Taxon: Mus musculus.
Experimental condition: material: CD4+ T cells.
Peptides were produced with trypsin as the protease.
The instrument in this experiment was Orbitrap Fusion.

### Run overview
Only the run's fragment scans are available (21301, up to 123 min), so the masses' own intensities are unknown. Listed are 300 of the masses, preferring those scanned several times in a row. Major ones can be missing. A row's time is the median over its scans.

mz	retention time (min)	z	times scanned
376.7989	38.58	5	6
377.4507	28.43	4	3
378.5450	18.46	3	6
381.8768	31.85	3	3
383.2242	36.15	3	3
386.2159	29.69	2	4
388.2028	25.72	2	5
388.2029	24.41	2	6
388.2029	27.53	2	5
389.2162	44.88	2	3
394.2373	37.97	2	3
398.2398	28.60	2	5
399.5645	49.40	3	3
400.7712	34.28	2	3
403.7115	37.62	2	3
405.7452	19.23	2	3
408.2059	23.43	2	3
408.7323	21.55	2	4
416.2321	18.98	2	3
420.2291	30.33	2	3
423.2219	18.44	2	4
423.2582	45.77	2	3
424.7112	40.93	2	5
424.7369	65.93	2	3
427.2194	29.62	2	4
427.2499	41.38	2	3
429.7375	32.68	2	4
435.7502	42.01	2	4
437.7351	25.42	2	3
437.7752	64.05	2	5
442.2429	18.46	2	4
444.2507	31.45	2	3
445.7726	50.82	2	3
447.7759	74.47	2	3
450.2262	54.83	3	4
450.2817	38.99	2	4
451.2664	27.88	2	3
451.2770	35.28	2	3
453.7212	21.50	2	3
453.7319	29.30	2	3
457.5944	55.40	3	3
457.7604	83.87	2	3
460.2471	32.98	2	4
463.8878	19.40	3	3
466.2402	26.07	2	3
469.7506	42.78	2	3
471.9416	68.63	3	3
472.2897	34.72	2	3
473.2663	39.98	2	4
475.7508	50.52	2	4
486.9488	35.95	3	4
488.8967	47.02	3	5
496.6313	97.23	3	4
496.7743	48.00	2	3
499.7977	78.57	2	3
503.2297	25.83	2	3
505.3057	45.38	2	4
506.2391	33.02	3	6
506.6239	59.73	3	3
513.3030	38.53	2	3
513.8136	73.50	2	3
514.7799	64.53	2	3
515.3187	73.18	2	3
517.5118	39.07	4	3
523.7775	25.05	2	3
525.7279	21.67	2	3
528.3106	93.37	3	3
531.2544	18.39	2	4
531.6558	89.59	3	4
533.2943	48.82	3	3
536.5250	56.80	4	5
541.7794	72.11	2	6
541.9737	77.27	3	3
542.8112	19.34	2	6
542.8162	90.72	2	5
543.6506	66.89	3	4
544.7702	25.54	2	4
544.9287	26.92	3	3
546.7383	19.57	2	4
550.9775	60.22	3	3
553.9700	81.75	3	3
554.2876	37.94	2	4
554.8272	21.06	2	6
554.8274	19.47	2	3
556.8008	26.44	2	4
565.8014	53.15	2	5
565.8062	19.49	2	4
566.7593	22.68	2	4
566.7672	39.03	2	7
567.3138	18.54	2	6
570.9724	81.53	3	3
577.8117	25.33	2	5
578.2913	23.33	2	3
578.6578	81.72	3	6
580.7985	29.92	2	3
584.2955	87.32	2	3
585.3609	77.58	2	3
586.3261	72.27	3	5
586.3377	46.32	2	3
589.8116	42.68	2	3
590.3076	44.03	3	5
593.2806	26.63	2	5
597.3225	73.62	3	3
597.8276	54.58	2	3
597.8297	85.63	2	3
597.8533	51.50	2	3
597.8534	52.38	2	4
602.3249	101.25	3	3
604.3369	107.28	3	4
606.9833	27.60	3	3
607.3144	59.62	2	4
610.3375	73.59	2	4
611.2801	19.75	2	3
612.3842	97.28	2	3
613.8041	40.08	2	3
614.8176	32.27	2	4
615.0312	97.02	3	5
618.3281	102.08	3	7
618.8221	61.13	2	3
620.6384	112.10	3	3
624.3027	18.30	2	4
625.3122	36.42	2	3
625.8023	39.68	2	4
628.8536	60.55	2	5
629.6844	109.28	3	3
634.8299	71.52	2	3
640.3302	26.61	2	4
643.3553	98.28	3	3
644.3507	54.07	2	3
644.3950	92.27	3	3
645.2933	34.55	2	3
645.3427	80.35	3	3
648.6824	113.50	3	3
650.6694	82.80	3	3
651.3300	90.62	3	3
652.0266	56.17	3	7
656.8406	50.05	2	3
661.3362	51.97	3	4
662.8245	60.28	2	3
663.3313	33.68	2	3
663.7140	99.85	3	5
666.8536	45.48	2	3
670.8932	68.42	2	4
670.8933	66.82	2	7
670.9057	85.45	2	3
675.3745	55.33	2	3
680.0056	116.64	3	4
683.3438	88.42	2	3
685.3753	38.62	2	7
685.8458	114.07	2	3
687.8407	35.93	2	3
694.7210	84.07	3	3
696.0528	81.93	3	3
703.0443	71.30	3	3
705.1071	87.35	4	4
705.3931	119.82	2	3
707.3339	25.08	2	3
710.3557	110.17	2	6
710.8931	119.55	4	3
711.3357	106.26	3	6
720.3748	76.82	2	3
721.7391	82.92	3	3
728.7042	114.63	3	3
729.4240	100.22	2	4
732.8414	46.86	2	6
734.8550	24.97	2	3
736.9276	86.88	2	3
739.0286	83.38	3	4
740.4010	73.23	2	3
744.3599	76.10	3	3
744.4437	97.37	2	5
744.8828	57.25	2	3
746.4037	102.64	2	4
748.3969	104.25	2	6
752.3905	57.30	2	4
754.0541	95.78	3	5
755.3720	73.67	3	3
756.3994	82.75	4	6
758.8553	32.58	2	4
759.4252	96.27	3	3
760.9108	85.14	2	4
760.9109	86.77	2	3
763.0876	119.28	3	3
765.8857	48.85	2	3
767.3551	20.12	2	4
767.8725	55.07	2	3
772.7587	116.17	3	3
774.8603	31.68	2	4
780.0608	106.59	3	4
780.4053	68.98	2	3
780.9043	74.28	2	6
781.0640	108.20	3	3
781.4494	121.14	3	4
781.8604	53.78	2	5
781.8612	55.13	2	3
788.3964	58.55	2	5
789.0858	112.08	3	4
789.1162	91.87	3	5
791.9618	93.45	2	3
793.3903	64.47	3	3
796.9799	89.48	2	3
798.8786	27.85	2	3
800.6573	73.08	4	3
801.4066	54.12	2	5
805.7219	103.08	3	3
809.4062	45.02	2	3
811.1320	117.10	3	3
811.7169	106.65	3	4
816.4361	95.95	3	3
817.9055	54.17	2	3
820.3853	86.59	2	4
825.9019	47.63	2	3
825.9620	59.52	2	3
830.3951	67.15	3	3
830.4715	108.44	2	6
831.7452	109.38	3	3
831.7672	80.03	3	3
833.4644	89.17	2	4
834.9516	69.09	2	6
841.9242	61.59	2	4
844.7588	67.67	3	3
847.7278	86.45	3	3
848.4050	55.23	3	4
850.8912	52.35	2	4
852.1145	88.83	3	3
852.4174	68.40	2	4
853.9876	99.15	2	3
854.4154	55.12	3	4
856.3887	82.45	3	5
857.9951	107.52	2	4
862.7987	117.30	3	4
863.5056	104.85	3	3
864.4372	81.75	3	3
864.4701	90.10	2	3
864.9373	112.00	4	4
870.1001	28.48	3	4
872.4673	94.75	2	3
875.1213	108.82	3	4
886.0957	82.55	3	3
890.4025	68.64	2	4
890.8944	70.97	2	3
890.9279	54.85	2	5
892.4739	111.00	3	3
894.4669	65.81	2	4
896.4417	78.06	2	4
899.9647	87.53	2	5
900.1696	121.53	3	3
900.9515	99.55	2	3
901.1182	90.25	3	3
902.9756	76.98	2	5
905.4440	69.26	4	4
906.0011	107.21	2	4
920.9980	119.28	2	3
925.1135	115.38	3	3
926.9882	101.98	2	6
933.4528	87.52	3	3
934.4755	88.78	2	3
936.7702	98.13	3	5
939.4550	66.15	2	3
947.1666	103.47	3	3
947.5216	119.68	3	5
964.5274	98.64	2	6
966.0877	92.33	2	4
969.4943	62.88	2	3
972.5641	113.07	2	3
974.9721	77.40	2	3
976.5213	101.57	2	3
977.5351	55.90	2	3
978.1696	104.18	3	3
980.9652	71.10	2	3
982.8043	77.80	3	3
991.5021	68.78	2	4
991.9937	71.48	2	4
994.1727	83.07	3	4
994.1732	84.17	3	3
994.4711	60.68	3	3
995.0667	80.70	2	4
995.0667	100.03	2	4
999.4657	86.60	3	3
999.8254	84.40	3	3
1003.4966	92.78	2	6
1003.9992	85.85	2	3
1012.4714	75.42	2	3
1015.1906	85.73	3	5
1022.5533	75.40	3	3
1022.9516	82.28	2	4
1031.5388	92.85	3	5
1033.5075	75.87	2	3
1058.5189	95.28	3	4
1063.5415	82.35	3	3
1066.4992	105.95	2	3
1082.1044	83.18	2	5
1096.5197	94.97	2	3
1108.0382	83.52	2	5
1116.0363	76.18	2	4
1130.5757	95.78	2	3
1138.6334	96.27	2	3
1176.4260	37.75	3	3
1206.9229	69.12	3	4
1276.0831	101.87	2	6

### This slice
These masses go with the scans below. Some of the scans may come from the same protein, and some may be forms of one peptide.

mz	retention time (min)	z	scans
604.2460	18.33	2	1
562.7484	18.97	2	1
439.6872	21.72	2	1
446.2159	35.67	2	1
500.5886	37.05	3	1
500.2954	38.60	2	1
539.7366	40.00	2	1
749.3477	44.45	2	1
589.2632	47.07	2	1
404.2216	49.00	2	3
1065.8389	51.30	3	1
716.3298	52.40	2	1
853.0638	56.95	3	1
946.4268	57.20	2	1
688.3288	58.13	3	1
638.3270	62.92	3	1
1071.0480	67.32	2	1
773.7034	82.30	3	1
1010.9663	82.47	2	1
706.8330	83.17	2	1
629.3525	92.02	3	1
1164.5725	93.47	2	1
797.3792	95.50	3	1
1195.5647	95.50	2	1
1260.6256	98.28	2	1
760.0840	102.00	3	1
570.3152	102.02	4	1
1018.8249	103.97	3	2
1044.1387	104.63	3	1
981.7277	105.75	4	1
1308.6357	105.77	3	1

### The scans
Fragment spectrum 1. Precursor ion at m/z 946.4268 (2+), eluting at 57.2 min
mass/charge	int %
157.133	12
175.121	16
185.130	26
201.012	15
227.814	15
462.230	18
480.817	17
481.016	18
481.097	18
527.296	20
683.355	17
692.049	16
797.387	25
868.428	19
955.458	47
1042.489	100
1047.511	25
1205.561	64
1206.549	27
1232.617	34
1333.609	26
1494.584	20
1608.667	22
Best hit: ALVNC(cm)QYSSATFSTGER
Certainty: 99%
Alternatives: none in contention
Assignments:
* 157.133 = a2
* 175.121 = y1
* 185.130 = b2
* 462.230 = y4
* 797.387 = y7
* 868.428 = y8
* 955.458 = y9
* 1042.489 = y10
* 1205.561 = y11
* 1333.609 = y12
* 1608.667 = y14

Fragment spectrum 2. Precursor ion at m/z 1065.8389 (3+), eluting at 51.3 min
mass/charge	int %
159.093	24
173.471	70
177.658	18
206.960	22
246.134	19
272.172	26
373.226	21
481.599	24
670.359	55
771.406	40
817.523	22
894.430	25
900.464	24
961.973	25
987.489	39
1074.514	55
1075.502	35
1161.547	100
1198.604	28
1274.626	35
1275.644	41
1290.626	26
Best hit: VSWENPSPEKPSAPESAQLSSSETPEATPR
Certainty: 90%
Alternatives: none in contention
Assignments:
* 159.093 = Imm-W
* 272.172 = y2
* 373.226 = y3
* 670.359 = y6
* 771.406 = y7
* 900.464 = y8
* 987.489 = y9
* 1074.514 = y10
* 1161.547 = y11
* 1198.604 = y23^2
* 1274.626 = y12
* 1290.626 = y25^2

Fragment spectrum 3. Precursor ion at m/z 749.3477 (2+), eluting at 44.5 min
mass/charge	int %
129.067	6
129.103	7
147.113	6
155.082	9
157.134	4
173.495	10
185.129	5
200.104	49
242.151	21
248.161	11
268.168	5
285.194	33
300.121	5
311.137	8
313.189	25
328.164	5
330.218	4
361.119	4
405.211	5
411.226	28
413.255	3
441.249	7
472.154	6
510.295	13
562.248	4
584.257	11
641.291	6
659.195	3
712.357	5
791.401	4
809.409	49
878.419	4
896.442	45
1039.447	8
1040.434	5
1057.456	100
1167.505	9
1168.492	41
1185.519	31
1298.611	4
Best hit: AGALQC(cm)SPSDVYTK
Certainty: 99%
Alternatives: none in contention
Assignments:
* 129.067 = b2
* 129.103 = y1-H2O
* 147.113 = y1
* 157.134 = internal AL-CO
* 185.129 = internal AL
* 200.104 = b3
* 242.151 = internal LQ
* 248.161 = y2
* 285.194 = a4
* 300.121 = internal PSD
* 313.189 = b4
* 405.211 = y7^2
* 411.226 = y3
* 413.255 = a5
* 441.249 = b5
* 510.295 = y4
* 584.257 = b6-H2O
* 641.291 = y11-NH3^2
* 712.357 = y6
* 791.401 = y7-H2O
* 809.409 = y7
* 896.442 = y8
* 1039.447 = y9-H2O
* 1040.434 = y9-NH3
* 1057.456 = y9
* 1167.505 = y10-H2O
* 1168.492 = y10-NH3
* 1185.519 = y10
* 1298.611 = y11

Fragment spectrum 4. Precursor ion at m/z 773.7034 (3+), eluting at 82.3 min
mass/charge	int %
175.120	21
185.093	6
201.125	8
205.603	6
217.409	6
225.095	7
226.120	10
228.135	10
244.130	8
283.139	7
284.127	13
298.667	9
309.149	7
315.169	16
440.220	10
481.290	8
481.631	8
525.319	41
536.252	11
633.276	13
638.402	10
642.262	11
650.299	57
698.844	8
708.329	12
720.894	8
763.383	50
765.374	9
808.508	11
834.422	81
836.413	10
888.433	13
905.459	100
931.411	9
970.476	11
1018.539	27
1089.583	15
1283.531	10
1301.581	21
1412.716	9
Best hit: DKAPGQLEC(cm)ETAIAALNSC(cm)LR
Certainty: 99%
Alternatives: none in contention
Assignments:
* 175.120 = y1
* 226.120 = b2-H2O
* 228.135 = internal LN
* 244.130 = b2
* 315.169 = b3
* 536.252 = y4
* 633.276 = y5-NH3
* 650.299 = y5
* 763.383 = y6
* 834.422 = y7
* 888.433 = y8-NH3
* 905.459 = y8
* 1018.539 = y9
* 1089.583 = y10
* 1301.581 = b12

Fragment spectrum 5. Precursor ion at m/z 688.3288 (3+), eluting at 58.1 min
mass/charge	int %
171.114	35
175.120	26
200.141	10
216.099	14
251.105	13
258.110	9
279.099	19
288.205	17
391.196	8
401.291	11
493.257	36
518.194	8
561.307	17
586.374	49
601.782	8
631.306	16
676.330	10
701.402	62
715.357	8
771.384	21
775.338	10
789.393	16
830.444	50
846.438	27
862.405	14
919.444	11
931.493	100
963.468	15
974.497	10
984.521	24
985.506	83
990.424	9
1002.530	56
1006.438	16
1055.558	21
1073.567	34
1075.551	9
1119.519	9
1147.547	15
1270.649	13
Best hit: AVEGC(cm)VSASQAATEDGQLLR
Certainty: 99%
Alternatives: none in contention
Assignments:
* 171.114 = b2
* 175.120 = y1
* 216.099 = internal SQ
* 288.205 = y2
* 401.291 = y3
* 493.257 = y9-NH3^2
* 518.194 = b5
* 586.374 = y5
* 701.402 = y6
* 715.357 = y14-NH3^2
* 775.338 = b8
* 830.444 = y7
* 931.493 = y8
* 984.521 = y9-H2O
* 985.506 = y9-NH3
* 990.424 = b10
* 1002.530 = y9
* 1055.558 = y10-H2O
* 1073.567 = y10
* 1270.649 = y12-H2O

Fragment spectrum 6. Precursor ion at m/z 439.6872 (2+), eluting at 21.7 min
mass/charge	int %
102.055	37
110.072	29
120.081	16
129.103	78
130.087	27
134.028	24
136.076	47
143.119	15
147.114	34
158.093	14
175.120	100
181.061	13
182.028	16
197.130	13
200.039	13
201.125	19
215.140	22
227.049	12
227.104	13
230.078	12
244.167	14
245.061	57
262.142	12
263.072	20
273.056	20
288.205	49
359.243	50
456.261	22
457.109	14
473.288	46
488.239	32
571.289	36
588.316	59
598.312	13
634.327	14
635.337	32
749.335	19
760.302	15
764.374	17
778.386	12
Best hit: EC(cm)DNALR
Certainty: 99%
Alternatives: none in contention
Assignments:
* 102.055 = a1
* 158.093 = y1-NH3
* 175.120 = y1
* 230.078 = internal DN
* 263.072 = a2
* 273.056 = b2-H2O
* 288.205 = y2
* 359.243 = y3
* 456.261 = y4-NH3
* 473.288 = y4
* 571.289 = y5-NH3
* 588.316 = y5
* 749.335 = y6

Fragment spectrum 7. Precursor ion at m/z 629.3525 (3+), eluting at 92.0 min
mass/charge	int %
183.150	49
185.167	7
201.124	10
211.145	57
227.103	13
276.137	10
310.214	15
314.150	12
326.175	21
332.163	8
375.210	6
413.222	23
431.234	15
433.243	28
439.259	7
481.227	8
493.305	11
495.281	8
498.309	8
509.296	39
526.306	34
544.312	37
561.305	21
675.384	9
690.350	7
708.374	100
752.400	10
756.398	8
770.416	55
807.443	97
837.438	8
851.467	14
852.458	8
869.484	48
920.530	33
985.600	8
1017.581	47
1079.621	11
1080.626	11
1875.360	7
Best hit: IPFSVPEVPLVFQGQTK
Certainty: 98%
Alternatives: none in contention
Assignments:
* 183.150 = a2
* 211.145 = b2
* 227.103 = internal PE
* 276.137 = internal FQ
* 310.214 = internal VPL
* 314.150 = internal QGQ
* 326.175 = internal VPE
* 332.163 = internal PFS
* 431.234 = internal PFSV
* 433.243 = y4
* 439.259 = internal EVPL
* 509.296 = y9^2
* 526.306 = b5-H2O
* 544.312 = b5
* 561.305 = y5
* 708.374 = y6
* 752.400 = b7-H2O
* 770.416 = b7
* 807.443 = y7
* 851.467 = b8-H2O
* 869.484 = b8
* 920.530 = y8
* 1017.581 = y9
* 1079.621 = b10
* 1080.626 = b10 iso1

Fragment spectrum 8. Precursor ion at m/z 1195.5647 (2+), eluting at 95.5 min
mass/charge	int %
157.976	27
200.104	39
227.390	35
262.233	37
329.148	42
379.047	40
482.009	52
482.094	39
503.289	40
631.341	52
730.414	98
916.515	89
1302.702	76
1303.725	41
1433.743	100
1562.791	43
Best hit: AQEAC(cm)GPLEMDSALSVVQNLEK
Certainty: 90%
Alternatives: none in contention
Assignments:
* 200.104 = b2
* 329.148 = b3
* 503.289 = y4
* 631.341 = y5
* 730.414 = y6
* 916.515 = y8
* 1302.702 = y12
* 1433.743 = y13
* 1562.791 = y14

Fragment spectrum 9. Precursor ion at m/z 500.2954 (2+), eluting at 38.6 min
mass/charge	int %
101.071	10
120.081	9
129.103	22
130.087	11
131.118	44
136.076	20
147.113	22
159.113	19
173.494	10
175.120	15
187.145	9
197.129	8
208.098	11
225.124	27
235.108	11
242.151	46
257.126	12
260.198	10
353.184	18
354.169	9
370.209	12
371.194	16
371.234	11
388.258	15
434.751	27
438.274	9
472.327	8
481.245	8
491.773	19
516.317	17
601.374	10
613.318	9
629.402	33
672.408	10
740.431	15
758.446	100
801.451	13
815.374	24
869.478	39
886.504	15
Best hit: LQELQQLK
Certainty: 99%
Alternatives: none in contention
Assignments:
* 101.071 = Imm-Q
* 129.103 = y1-H2O
* 130.087 = y1-NH3
* 147.113 = y1
* 225.124 = b2-NH3
* 242.151 = b2
* 257.126 = internal QQ
* 260.198 = y2
* 353.184 = b3-H2O
* 354.169 = b3-NH3
* 370.209 = internal LQQ
* 371.194 = b3
* 371.234 = y3-NH3
* 388.258 = y3
* 434.751 = y7-H2O^2
* 516.317 = y4
* 629.402 = y5
* 740.431 = y6-H2O
* 758.446 = y6
* 869.478 = y7-NH3
* 886.504 = y7

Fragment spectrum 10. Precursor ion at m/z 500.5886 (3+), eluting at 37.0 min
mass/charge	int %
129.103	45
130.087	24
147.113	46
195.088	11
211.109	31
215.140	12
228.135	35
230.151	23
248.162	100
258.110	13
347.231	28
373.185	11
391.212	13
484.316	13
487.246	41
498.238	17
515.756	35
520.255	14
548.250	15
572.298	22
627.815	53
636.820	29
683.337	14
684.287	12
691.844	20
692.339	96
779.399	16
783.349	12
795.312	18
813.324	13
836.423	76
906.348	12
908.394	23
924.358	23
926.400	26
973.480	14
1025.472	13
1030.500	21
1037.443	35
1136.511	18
Best hit: VQELGHGC(cm)SALVTK
Certainty: 99%
Alternatives: none in contention
Assignments:
* 129.103 = y1-H2O
* 130.087 = y1-NH3
* 147.113 = y1
* 195.088 = internal GH
* 211.109 = b2-NH3
* 228.135 = b2
* 230.151 = y2-H2O
* 248.162 = y2
* 258.110 = internal QE
* 347.231 = y3
* 487.246 = y9^2
* 515.756 = y10^2
* 572.298 = y11^2
* 627.815 = y12-H2O^2
* 636.820 = y12^2
* 691.844 = y13-H2O^2
* 692.339 = y13-NH3^2
* 779.399 = y7
* 836.423 = y8
* 973.480 = y9
* 1030.500 = y10
* 1136.511 = b11-NH3

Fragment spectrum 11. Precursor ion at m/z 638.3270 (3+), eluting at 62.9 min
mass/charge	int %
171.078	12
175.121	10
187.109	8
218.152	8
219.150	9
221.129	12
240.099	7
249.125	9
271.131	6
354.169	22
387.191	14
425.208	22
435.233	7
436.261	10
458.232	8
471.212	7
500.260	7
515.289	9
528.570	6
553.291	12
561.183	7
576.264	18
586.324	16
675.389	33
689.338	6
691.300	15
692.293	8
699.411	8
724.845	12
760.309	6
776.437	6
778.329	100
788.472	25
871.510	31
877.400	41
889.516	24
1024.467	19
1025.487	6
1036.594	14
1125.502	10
Best hit: FGTKGLAITFVSDENDAK
Certainty: 90%
Alternatives: none in contention
Assignments:
* 187.109 = internal VS
* 218.152 = y2
* 221.129 = internal TF-CO
* 249.125 = internal TF
* 436.261 = b9-H2O^2
* 576.264 = y5
* 675.389 = b7
* 691.300 = y6
* 760.309 = y7-H2O
* 778.329 = y7
* 788.472 = b8
* 871.510 = b9-H2O
* 877.400 = y8
* 889.516 = b9
* 1024.467 = y9
* 1036.594 = b10
* 1125.502 = y10

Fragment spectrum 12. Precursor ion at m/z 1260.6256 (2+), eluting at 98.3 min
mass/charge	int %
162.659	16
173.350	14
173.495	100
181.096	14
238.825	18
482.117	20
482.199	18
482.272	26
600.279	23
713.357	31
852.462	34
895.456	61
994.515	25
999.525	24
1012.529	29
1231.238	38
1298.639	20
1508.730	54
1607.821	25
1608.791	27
Best hit: GGGEVEALTVVPSGQQGLAIFTSESS
Certainty: 60%
Alternatives: something else 40%
Assignments:
* 713.357 = b8
* 895.456 = b10-H2O
* 994.515 = b11-H2O
* 1012.529 = b11
* 1508.730 = y15
* 1607.821 = y16

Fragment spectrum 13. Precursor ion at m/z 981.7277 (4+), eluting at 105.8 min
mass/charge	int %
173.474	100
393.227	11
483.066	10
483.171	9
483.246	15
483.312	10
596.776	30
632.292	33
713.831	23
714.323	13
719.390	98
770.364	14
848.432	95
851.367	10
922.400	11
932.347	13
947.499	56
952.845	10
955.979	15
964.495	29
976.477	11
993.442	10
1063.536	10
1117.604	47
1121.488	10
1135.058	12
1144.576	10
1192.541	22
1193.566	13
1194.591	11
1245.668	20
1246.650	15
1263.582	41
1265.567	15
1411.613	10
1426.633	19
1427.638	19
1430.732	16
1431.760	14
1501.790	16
Best hit: ALC(cm)GFTEAAAQAAYLVGVSDPNSQAGQQGLVEPTQFAR
Certainty: 90%
Alternatives: none in contention
Assignments:
* 393.227 = y3
* 719.390 = y6
* 848.432 = y7
* 851.367 = b8
* 922.400 = b9
* 947.499 = y8
* 955.979 = y18-NH3^2
* 964.495 = y18^2
* 993.442 = b10
* 1117.604 = y10
* 1121.488 = b11
* 1135.058 = y22-NH3^2
* 1192.541 = b12
* 1245.668 = y11
* 1263.582 = b13
* 1426.633 = b14
* 1427.638 = b14 iso1
* 1430.732 = y13
* 1501.790 = y14

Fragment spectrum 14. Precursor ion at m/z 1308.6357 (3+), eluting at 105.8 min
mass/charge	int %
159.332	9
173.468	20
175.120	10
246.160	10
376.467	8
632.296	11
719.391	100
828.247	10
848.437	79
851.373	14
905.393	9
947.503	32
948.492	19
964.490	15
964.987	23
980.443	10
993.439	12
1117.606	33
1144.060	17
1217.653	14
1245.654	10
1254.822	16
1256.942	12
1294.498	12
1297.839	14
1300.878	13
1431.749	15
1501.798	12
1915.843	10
The same neutral mass as scan 13, at another charge and at about the same time. Recurring here: scan 13's b10, y6, y7, y8, y10, y11, y14 and y18^2.
Best hit: ALC(cm)GFTEAAAQAAYLVGVSDPNSQAGQQGLVEPTQFAR
Certainty: 90%
Alternatives: none in contention
Assignments:
* 175.120 = y1
* 246.160 = y2
* 719.391 = y6
* 848.437 = y7
* 851.373 = b8
* 947.503 = y8
* 964.490 = y18^2
* 964.987 = y18^2 iso1
* 993.439 = b10
* 1117.606 = y10
* 1245.654 = y11
* 1501.798 = y14

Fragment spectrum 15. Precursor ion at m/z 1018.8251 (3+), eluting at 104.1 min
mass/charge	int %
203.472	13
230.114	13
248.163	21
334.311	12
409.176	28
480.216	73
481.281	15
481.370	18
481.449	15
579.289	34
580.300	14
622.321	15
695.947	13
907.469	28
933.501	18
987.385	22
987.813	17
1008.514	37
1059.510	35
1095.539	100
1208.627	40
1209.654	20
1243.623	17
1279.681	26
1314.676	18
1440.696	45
Best hit: TEDSGLQTQVIAAATQC(cm)ALSTSQLVAC(cm)TK
Certainty: 90%
Alternatives: none in contention
Assignments:
* 230.114 = internal QT
* 248.163 = y2
* 409.176 = y3
* 480.216 = y4
* 579.289 = y5
* 907.469 = y8
* 1008.514 = y9
* 1059.510 = b10
* 1095.539 = y10
* 1208.627 = y11
* 1243.623 = b12
* 1279.681 = y12
* 1314.676 = b13
* 1440.696 = y13

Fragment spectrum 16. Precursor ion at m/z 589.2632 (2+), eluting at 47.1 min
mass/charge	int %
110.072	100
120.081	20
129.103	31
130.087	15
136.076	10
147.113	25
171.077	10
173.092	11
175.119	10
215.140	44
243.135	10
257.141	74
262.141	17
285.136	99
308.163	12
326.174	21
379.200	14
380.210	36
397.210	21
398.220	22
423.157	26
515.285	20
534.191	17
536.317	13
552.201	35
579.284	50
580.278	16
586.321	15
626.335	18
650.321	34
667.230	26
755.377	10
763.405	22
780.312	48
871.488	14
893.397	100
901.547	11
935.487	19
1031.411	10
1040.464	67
Best hit: HFILDEC(cm)DK
Certainty: 99%
Alternatives: none in contention
Assignments:
* 110.072 = Imm-H
* 120.081 = Imm-F
* 129.103 = y1-H2O
* 130.087 = y1-NH3
* 147.113 = y1
* 257.141 = a2
* 262.141 = y2
* 285.136 = b2
* 380.210 = b3-H2O
* 398.220 = b3
* 423.157 = y3
* 534.191 = y4-H2O
* 552.201 = y4
* 626.335 = b5
* 667.230 = y5
* 755.377 = b6
* 780.312 = y6
* 893.397 = y7
* 1031.411 = b8
* 1040.464 = y8
Likely also present: EITALAPSTM(ox)K [z=2] - b2 243.135, y5 579.284, y6 650.321, y7 763.405, y9 935.487

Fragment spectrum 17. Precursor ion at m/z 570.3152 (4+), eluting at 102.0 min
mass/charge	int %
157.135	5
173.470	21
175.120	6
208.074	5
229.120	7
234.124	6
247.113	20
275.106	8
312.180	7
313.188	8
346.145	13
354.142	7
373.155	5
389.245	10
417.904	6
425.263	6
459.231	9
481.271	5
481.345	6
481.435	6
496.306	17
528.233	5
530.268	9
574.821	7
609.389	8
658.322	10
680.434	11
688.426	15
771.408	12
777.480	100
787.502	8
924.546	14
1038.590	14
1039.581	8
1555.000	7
Best hit: C(cm)IALAQLLVEQNFPAIAIHR
Certainty: 99%
Alternatives: none in contention
Assignments:
* 175.120 = y1
* 229.120 = internal VE
* 247.113 = a2
* 275.106 = b2
* 312.180 = y2
* 313.188 = internal LAQ
* 346.145 = b3
* 389.245 = y7^2
* 425.263 = y3
* 459.231 = b4
* 496.306 = y4
* 530.268 = b5
* 609.389 = y5
* 658.322 = b6
* 680.434 = y6
* 771.408 = b7
* 777.480 = y7
* 924.546 = y8
* 1038.590 = y9

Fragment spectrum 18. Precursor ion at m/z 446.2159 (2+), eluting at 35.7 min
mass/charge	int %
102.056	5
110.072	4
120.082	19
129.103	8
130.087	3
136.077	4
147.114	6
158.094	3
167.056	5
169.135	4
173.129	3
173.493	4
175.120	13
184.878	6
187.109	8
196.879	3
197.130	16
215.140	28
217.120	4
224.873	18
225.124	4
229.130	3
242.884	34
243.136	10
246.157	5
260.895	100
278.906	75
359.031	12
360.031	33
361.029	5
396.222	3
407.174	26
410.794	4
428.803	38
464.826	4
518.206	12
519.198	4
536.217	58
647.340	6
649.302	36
Best hit: ELIEC(cm)AR
Certainty: 99%
Alternatives: none in contention
Assignments:
* 102.056 = a1
* 158.094 = y1-NH3
* 175.120 = y1
* 215.140 = a2
* 225.124 = b2-H2O
* 229.130 = y2-NH3
* 243.136 = b2
* 246.157 = y2
* 407.174 = y3
* 518.206 = y4-H2O
* 536.217 = y4
* 649.302 = y5

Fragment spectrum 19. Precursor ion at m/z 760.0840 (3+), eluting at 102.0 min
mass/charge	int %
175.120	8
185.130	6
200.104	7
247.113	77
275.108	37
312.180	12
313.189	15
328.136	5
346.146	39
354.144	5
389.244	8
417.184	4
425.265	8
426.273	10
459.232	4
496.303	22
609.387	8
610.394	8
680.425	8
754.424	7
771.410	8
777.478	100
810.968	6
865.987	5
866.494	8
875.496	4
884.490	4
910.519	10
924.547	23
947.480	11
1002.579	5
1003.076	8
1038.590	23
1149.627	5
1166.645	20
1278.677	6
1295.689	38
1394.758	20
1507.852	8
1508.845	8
Same neutral mass as scan 17, at another charge and at about the same time. The peaks in common include scan 17's y3, y4, y5, y6, y7, y7^2, y8 and y9.
Best hit: C(cm)IALAQLLVEQNFPAIAIHR
Certainty: 99%
Alternatives: none in contention
Assignments:
* 175.120 = y1
* 185.130 = internal IA
* 200.104 = internal AQ
* 247.113 = a2
* 275.108 = b2
* 312.180 = y2
* 313.189 = internal LAQ
* 328.136 = b3-H2O
* 346.146 = b3
* 389.244 = y7^2
* 425.265 = y3
* 426.273 = internal LAQL
* 459.232 = b4
* 496.303 = y4
* 609.387 = y5
* 680.425 = y6
* 754.424 = y13^2
* 771.410 = b7
* 777.478 = y7
* 810.968 = y14^2
* 865.987 = y15-H2O^2
* 866.494 = b8-H2O
* 884.490 = b8
* 910.519 = y16^2
* 924.547 = y8
* 1002.579 = y18^2
* 1003.076 = y18^2 iso1
* 1038.590 = y9
* 1149.627 = y10-NH3
* 1166.645 = y10
* 1278.677 = y11-NH3
* 1295.689 = y11
* 1394.758 = y12
* 1507.852 = y13
* 1508.845 = y13 iso1

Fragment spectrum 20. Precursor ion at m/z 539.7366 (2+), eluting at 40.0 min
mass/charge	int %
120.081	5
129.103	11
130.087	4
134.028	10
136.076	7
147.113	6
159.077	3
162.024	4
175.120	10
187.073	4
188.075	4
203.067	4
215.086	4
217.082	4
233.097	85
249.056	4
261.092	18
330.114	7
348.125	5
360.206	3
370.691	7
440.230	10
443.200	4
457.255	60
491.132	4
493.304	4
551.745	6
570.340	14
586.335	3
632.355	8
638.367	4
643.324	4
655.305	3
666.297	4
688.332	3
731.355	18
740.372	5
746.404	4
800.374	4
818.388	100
Best hit: C(cm)VSC(cm)LPGQR
Certainty: 99%
Alternatives: none in contention
Assignments:
* 134.028 = a1
* 175.120 = y1
* 233.097 = a2
* 249.056 = internal SC(cm)
* 261.092 = b2
* 330.114 = b3-H2O
* 348.125 = b3
* 360.206 = y3
* 440.230 = y4-NH3
* 457.255 = y4
* 491.132 = b4-H2O
* 570.340 = y5
* 731.355 = y6
* 800.374 = y7-H2O
* 818.388 = y7

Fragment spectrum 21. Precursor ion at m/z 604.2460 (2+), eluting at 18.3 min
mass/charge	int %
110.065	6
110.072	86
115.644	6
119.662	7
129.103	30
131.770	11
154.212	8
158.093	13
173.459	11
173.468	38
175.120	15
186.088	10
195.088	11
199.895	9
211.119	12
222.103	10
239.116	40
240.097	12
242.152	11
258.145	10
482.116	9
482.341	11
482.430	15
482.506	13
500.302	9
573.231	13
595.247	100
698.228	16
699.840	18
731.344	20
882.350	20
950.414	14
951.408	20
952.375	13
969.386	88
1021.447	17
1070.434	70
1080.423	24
Best hit: HTSALC(cm)NSC(cm)R
Certainty: 99%
Alternatives: none in contention
Assignments:
* 110.072 = Imm-H
* 158.093 = y1-NH3
* 175.120 = y1
* 211.119 = a2
* 239.116 = b2
* 595.247 = precursor-H2O^2
* 698.228 = y5
* 882.350 = y7
* 969.386 = y8
* 1070.434 = y9

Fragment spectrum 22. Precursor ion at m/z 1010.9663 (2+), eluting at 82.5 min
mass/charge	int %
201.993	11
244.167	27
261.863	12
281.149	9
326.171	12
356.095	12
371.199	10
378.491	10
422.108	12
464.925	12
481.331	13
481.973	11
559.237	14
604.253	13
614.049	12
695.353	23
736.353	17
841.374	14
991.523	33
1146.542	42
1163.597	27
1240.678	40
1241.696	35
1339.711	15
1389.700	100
Best hit: VC(cm)C(cm)PLPEGSALVTFEDPK
Certainty: 90%
Alternatives: none in contention
Assignments:
* 244.167 = y2
* 422.108 = b3
* 695.353 = y13^2
* 736.353 = y6
* 1163.597 = y11
* 1389.700 = y13

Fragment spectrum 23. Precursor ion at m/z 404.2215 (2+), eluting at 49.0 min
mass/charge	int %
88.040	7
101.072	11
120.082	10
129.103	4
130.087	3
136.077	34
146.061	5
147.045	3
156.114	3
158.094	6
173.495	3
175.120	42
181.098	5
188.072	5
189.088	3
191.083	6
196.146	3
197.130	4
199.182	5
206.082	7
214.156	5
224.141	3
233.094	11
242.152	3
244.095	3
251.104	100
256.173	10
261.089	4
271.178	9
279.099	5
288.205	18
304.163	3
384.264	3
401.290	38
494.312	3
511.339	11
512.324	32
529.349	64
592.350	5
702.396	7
Best hit: DGSFLIR
Certainty: 85%
Alternatives: something else 15%
Assignments:
* 88.040 = a1
* 120.082 = Imm-F
* 158.094 = y1-NH3
* 175.120 = y1
* 271.178 = y2-NH3
* 288.205 = y2
* 384.264 = y3-NH3
* 401.290 = y3

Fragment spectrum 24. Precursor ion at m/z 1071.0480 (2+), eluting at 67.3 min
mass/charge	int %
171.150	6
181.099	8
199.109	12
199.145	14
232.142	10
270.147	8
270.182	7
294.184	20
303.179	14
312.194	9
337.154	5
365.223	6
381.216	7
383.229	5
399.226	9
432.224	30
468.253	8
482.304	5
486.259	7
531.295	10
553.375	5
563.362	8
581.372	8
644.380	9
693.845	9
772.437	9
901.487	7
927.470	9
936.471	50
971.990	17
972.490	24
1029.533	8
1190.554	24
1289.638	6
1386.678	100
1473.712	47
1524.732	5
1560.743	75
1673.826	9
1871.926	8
Best hit: VVAPTISSPVC(cm)QEQLVEAGR
Certainty: 99%
Alternatives: none in contention
Assignments:
* 171.150 = a2
* 181.099 = internal PT-H2O
* 199.109 = internal PT
* 199.145 = b2
* 232.142 = y2
* 270.147 = internal APT
* 270.182 = b3
* 294.184 = internal PTI-H2O
* 303.179 = y3
* 312.194 = internal PTI
* 383.229 = internal APTI
* 399.226 = internal PTIS
* 432.224 = y4
* 486.259 = internal PTISS
* 531.295 = y5
* 553.375 = a6
* 563.362 = b6-H2O
* 581.372 = b6
* 644.380 = y6
* 693.845 = y12^2
* 772.437 = y7
* 901.487 = y8
* 927.470 = y17-H2O^2
* 936.471 = y17^2
* 971.990 = y18^2
* 972.490 = y18^2 iso1
* 1029.533 = y9
* 1190.554 = y10
* 1289.638 = y11
* 1386.678 = y12
* 1473.712 = y13
* 1560.743 = y14
* 1673.826 = y15
* 1871.926 = y17

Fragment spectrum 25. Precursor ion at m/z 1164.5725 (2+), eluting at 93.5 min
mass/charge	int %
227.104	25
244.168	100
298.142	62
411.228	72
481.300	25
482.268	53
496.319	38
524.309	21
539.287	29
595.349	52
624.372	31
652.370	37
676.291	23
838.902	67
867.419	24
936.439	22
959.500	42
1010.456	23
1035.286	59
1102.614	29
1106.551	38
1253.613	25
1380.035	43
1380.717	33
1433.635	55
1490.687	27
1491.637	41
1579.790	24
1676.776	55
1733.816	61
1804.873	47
Best hit: IPEALAGPPNDFGLFLSDDDPK
Certainty: 90%
Alternatives: none in contention
Assignments:
* 227.104 = internal PE
* 244.168 = y2
* 298.142 = internal PEA
* 411.228 = b4
* 482.268 = internal PEALA
* 496.319 = a5
* 524.309 = b5
* 539.287 = internal PEALAG
* 595.349 = b6
* 624.372 = a7
* 652.370 = b7
* 676.291 = y6
* 838.902 = y15^2
* 867.419 = y16^2
* 936.439 = y8
* 1106.551 = y10
* 1253.613 = y11
* 1676.776 = y15
* 1733.816 = y16
* 1804.873 = y17

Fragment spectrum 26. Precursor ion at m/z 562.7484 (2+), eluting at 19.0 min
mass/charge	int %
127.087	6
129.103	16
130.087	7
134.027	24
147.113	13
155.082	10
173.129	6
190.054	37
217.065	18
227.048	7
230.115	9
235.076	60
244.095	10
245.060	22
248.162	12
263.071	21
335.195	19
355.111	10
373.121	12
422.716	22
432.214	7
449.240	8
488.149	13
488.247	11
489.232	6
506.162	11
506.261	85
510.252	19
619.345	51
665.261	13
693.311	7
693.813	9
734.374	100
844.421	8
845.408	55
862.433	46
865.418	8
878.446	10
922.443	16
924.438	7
Best hit: C(cm)TQDLGNSTK
Certainty: 99%
Alternatives: none in contention
Assignments:
* 129.103 = y1-H2O
* 130.087 = y1-NH3
* 134.027 = a1
* 147.113 = y1
* 230.115 = internal TQ
* 235.076 = a2
* 244.095 = internal QD
* 245.060 = b2-H2O
* 248.162 = y2
* 263.071 = b2
* 335.195 = y3
* 373.121 = b3-H2O
* 422.716 = y8-H2O^2
* 432.214 = y4-NH3
* 449.240 = y4
* 488.149 = b4-H2O
* 488.247 = y5-H2O
* 489.232 = y5-NH3
* 506.162 = b4
* 506.261 = y5
* 619.345 = y6
* 734.374 = y7
* 844.421 = y8-H2O
* 845.408 = y8-NH3
* 862.433 = y8

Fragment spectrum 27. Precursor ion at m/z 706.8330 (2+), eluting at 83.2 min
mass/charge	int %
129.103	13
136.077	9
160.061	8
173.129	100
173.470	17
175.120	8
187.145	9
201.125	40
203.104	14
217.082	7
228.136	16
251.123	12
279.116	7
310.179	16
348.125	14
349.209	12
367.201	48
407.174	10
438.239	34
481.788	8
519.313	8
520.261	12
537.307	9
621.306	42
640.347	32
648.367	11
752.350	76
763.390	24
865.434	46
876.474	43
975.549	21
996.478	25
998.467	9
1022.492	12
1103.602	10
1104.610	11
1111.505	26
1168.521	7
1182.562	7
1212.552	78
Best hit: TVTDMLMTIC(cm)AR
Certainty: 99%
Alternatives: none in contention
Assignments:
* 173.129 = a2
* 175.120 = y1
* 201.125 = b2
* 217.082 = internal TD
* 348.125 = internal TDM
* 407.174 = y3
* 520.261 = y4
* 621.306 = y5
* 752.350 = y6
* 865.434 = y7
* 996.478 = y8
* 1111.505 = y9
* 1212.552 = y10

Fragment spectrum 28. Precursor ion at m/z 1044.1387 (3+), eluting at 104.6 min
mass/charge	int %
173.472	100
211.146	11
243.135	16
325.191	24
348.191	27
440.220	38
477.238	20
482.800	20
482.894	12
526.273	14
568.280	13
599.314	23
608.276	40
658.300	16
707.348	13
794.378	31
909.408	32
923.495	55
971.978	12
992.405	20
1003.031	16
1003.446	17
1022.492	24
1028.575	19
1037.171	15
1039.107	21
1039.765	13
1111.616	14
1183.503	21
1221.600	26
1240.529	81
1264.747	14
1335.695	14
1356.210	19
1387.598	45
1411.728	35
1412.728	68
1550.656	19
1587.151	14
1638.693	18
Best hit: ELLENPVQPINDMSYFGC(cm)LDSVMENSK
Certainty: 99%
Alternatives: none in contention
Assignments:
* 211.146 = internal PI
* 243.135 = b2
* 325.191 = internal PVQ
* 348.191 = y3
* 440.220 = internal ENPV
* 477.238 = y4
* 599.314 = b5
* 608.276 = y5
* 707.348 = y6
* 794.378 = y7
* 909.408 = y8
* 923.495 = b8
* 1022.492 = y9
* 1183.503 = y10
* 1240.529 = y11
* 1387.598 = y12
* 1550.656 = y13

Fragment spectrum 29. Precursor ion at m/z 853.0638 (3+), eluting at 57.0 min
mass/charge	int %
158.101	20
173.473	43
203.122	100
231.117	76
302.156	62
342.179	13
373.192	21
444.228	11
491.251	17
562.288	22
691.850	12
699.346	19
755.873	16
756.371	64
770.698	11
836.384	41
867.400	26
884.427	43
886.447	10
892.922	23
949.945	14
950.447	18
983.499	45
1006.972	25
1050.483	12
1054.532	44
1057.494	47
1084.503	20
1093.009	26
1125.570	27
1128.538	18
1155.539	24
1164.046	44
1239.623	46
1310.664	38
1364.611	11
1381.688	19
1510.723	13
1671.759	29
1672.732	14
Best hit: MVAAATNNLC(cm)EAANAAVQGHASQEK
Certainty: 99%
Alternatives: none in contention
Assignments:
* 203.122 = a2
* 231.117 = b2
* 302.156 = b3
* 342.179 = internal NNL
* 373.192 = b4
* 444.228 = b5
* 491.251 = y4
* 562.288 = y5
* 699.346 = y6
* 755.873 = y15^2
* 756.371 = y7
* 836.384 = y16^2
* 867.400 = y8-NH3
* 884.427 = y8
* 886.447 = b9
* 892.922 = y17^2
* 949.945 = y18^2
* 950.447 = y18^2 iso1
* 983.499 = y9
* 1006.972 = y19^2
* 1054.532 = y10
* 1057.494 = y20^2
* 1084.503 = y21-NH3^2
* 1093.009 = y21^2
* 1125.570 = y11
* 1128.538 = y22^2
* 1155.539 = y23-NH3^2
* 1164.046 = y23^2
* 1239.623 = y12
* 1310.664 = y13
* 1381.688 = y14
* 1510.723 = y15
* 1671.759 = y16

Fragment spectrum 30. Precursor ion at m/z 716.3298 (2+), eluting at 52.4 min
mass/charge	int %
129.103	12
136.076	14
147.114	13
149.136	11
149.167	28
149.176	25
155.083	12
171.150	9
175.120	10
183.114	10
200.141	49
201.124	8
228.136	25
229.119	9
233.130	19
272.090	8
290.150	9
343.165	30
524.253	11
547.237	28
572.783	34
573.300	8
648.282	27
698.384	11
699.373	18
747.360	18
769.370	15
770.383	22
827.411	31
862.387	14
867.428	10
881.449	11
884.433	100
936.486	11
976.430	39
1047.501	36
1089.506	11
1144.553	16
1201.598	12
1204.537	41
Best hit: NIDINDVTPNC(cm)R
Certainty: 99%
Alternatives: none in contention
Assignments:
* 175.120 = y1
* 200.141 = a2
* 228.136 = b2
* 343.165 = b3
* 547.237 = y4
* 648.282 = y5
* 747.360 = y6
* 862.387 = y7
* 867.428 = b8-H2O
* 976.430 = y8
* 1089.506 = y9
* 1204.537 = y10

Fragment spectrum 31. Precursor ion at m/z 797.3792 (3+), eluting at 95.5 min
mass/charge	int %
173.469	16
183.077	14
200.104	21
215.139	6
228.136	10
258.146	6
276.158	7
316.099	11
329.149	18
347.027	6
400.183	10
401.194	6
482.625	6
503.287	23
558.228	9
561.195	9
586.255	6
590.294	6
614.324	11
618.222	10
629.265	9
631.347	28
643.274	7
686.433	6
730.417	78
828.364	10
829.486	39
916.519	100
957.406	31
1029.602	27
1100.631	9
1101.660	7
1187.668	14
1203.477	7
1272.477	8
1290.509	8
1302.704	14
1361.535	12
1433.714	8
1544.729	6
The same neutral mass as scan 8, in a different charge state and at about the same time. Shared peaks include scan 8's b2, b3, y4, y5, y6, y8 and y12.
Best hit: AQEAC(cm)GPLEMDSALSVVQNLEK
Certainty: 99%
Alternatives: none in contention
Assignments:
* 183.077 = b2-NH3
* 200.104 = b2
* 228.136 = internal VQ
* 258.146 = y2-H2O
* 276.158 = y2
* 316.099 = internal C(cm)GP
* 329.149 = b3
* 400.183 = b4
* 503.287 = y4
* 586.255 = internal PLEMD
* 614.324 = y5-NH3
* 618.222 = b6
* 631.347 = y5
* 730.417 = y6
* 828.364 = b8
* 829.486 = y7
* 916.519 = y8
* 957.406 = b9
* 1029.602 = y9
* 1100.631 = y10
* 1187.668 = y11
* 1203.477 = b11
* 1290.509 = b12
* 1302.704 = y12
* 1361.535 = b13

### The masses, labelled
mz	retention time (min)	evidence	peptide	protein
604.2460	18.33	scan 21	HTSALC(cm)NSC(cm)R	Tln1
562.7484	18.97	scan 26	C(cm)TQDLGNSTK	Tln1
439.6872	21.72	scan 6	EC(cm)DNALR	Tln1 (or a close relative)
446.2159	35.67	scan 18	ELIEC(cm)AR	Tln1 (or a close relative)
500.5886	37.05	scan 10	VQELGHGC(cm)SALVTK	Tln1
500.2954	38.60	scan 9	LQELQQLK	Ifi35
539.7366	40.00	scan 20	C(cm)VSC(cm)LPGQR	Tln1
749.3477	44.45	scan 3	AGALQC(cm)SPSDVYTK	Tln1
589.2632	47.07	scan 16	HFILDEC(cm)DK	Ddx39b
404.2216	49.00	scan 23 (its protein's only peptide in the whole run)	DGSFLIR	Blnk (rests on one peptide)
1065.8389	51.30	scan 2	VSWENPSPEKPSAPESAQLSSSETPEATPR	Plekho2
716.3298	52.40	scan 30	NIDINDVTPNC(cm)R	Psmc5
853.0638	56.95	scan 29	MVAAATNNLC(cm)EAANAAVQGHASQEK	Tln1
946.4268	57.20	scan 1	ALVNC(cm)QYSSATFSTGER	Exosc4
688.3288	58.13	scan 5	AVEGC(cm)VSASQAATEDGQLLR	Tln1
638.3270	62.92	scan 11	FGTKGLAITFVSDENDAK	Ddx39b
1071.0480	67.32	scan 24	VVAPTISSPVC(cm)QEQLVEAGR	Tln1
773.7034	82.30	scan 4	DKAPGQLEC(cm)ETAIAALNSC(cm)LR	Tln1
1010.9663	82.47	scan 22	VC(cm)C(cm)PLPEGSALVTFEDPK	Ifi35
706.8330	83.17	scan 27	TVTDMLMTIC(cm)AR	Tln1
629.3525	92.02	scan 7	IPFSVPEVPLVFQGQTK	Ifi35
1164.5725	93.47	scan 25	IPEALAGPPNDFGLFLSDDDPK	Tln1
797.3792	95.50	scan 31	AQEAC(cm)GPLEMDSALSVVQNLEK	Tln1
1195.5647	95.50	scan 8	AQEAC(cm)GPLEMDSALSVVQNLEK	Tln1
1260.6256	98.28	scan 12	GGGEVEALTVVPSGQQGLAIFTSESS (uncertain)	Ifi35, if the peptide is right
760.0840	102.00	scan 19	C(cm)IALAQLLVEQNFPAIAIHR	Ddx39b
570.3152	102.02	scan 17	C(cm)IALAQLLVEQNFPAIAIHR	Ddx39b
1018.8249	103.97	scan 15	TEDSGLQTQVIAAATQC(cm)ALSTSQLVAC(cm)TK	Tln1
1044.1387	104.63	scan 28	ELLENPVQPINDMSYFGC(cm)LDSVMENSK	Tln1
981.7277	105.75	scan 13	ALC(cm)GFTEAAAQAAYLVGVSDPNSQAGQQGLVEPTQFAR	Tln1
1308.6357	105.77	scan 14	ALC(cm)GFTEAAAQAAYLVGVSDPNSQAGQQGLVEPTQFAR	Tln1

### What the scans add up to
- Scans 3, 4, 5, 6, 8, 10, 13, 14, 15, 18, 20, 21, 24, 25, 26, 27, 28, 29 and 31: 17 peptides of Talin-1 (Tln1, P26039). These scans cover residues 36-57, 107-118, 693-741, 746-765, 1041-1062, 1087-1096, 1199-1207, 1362-1368, 1375-1401, 1432-1469, 1501-1510, 1653-1673, 1920-1947, 1949-1955 and 2399-2423 of its 2541 residues. 2 of the peptides could also come from a close relative.
- Scans 7, 9 and 22: 3 peptides of Interferon-induced 35 kDa protein homolog (Ifi35, Q9D8C4). These scans cover residues 23-30, 41-57 and 72-89 of its 286 residues. Scan 12 may belong here too.
- Scans 11, 16, 17 and 19: 3 peptides of Spliceosome RNA helicase Ddx39b (Ddx39b, Q9Z1N5). These scans cover residues 192-200, 300-319 and 381-398 of its 428 residues.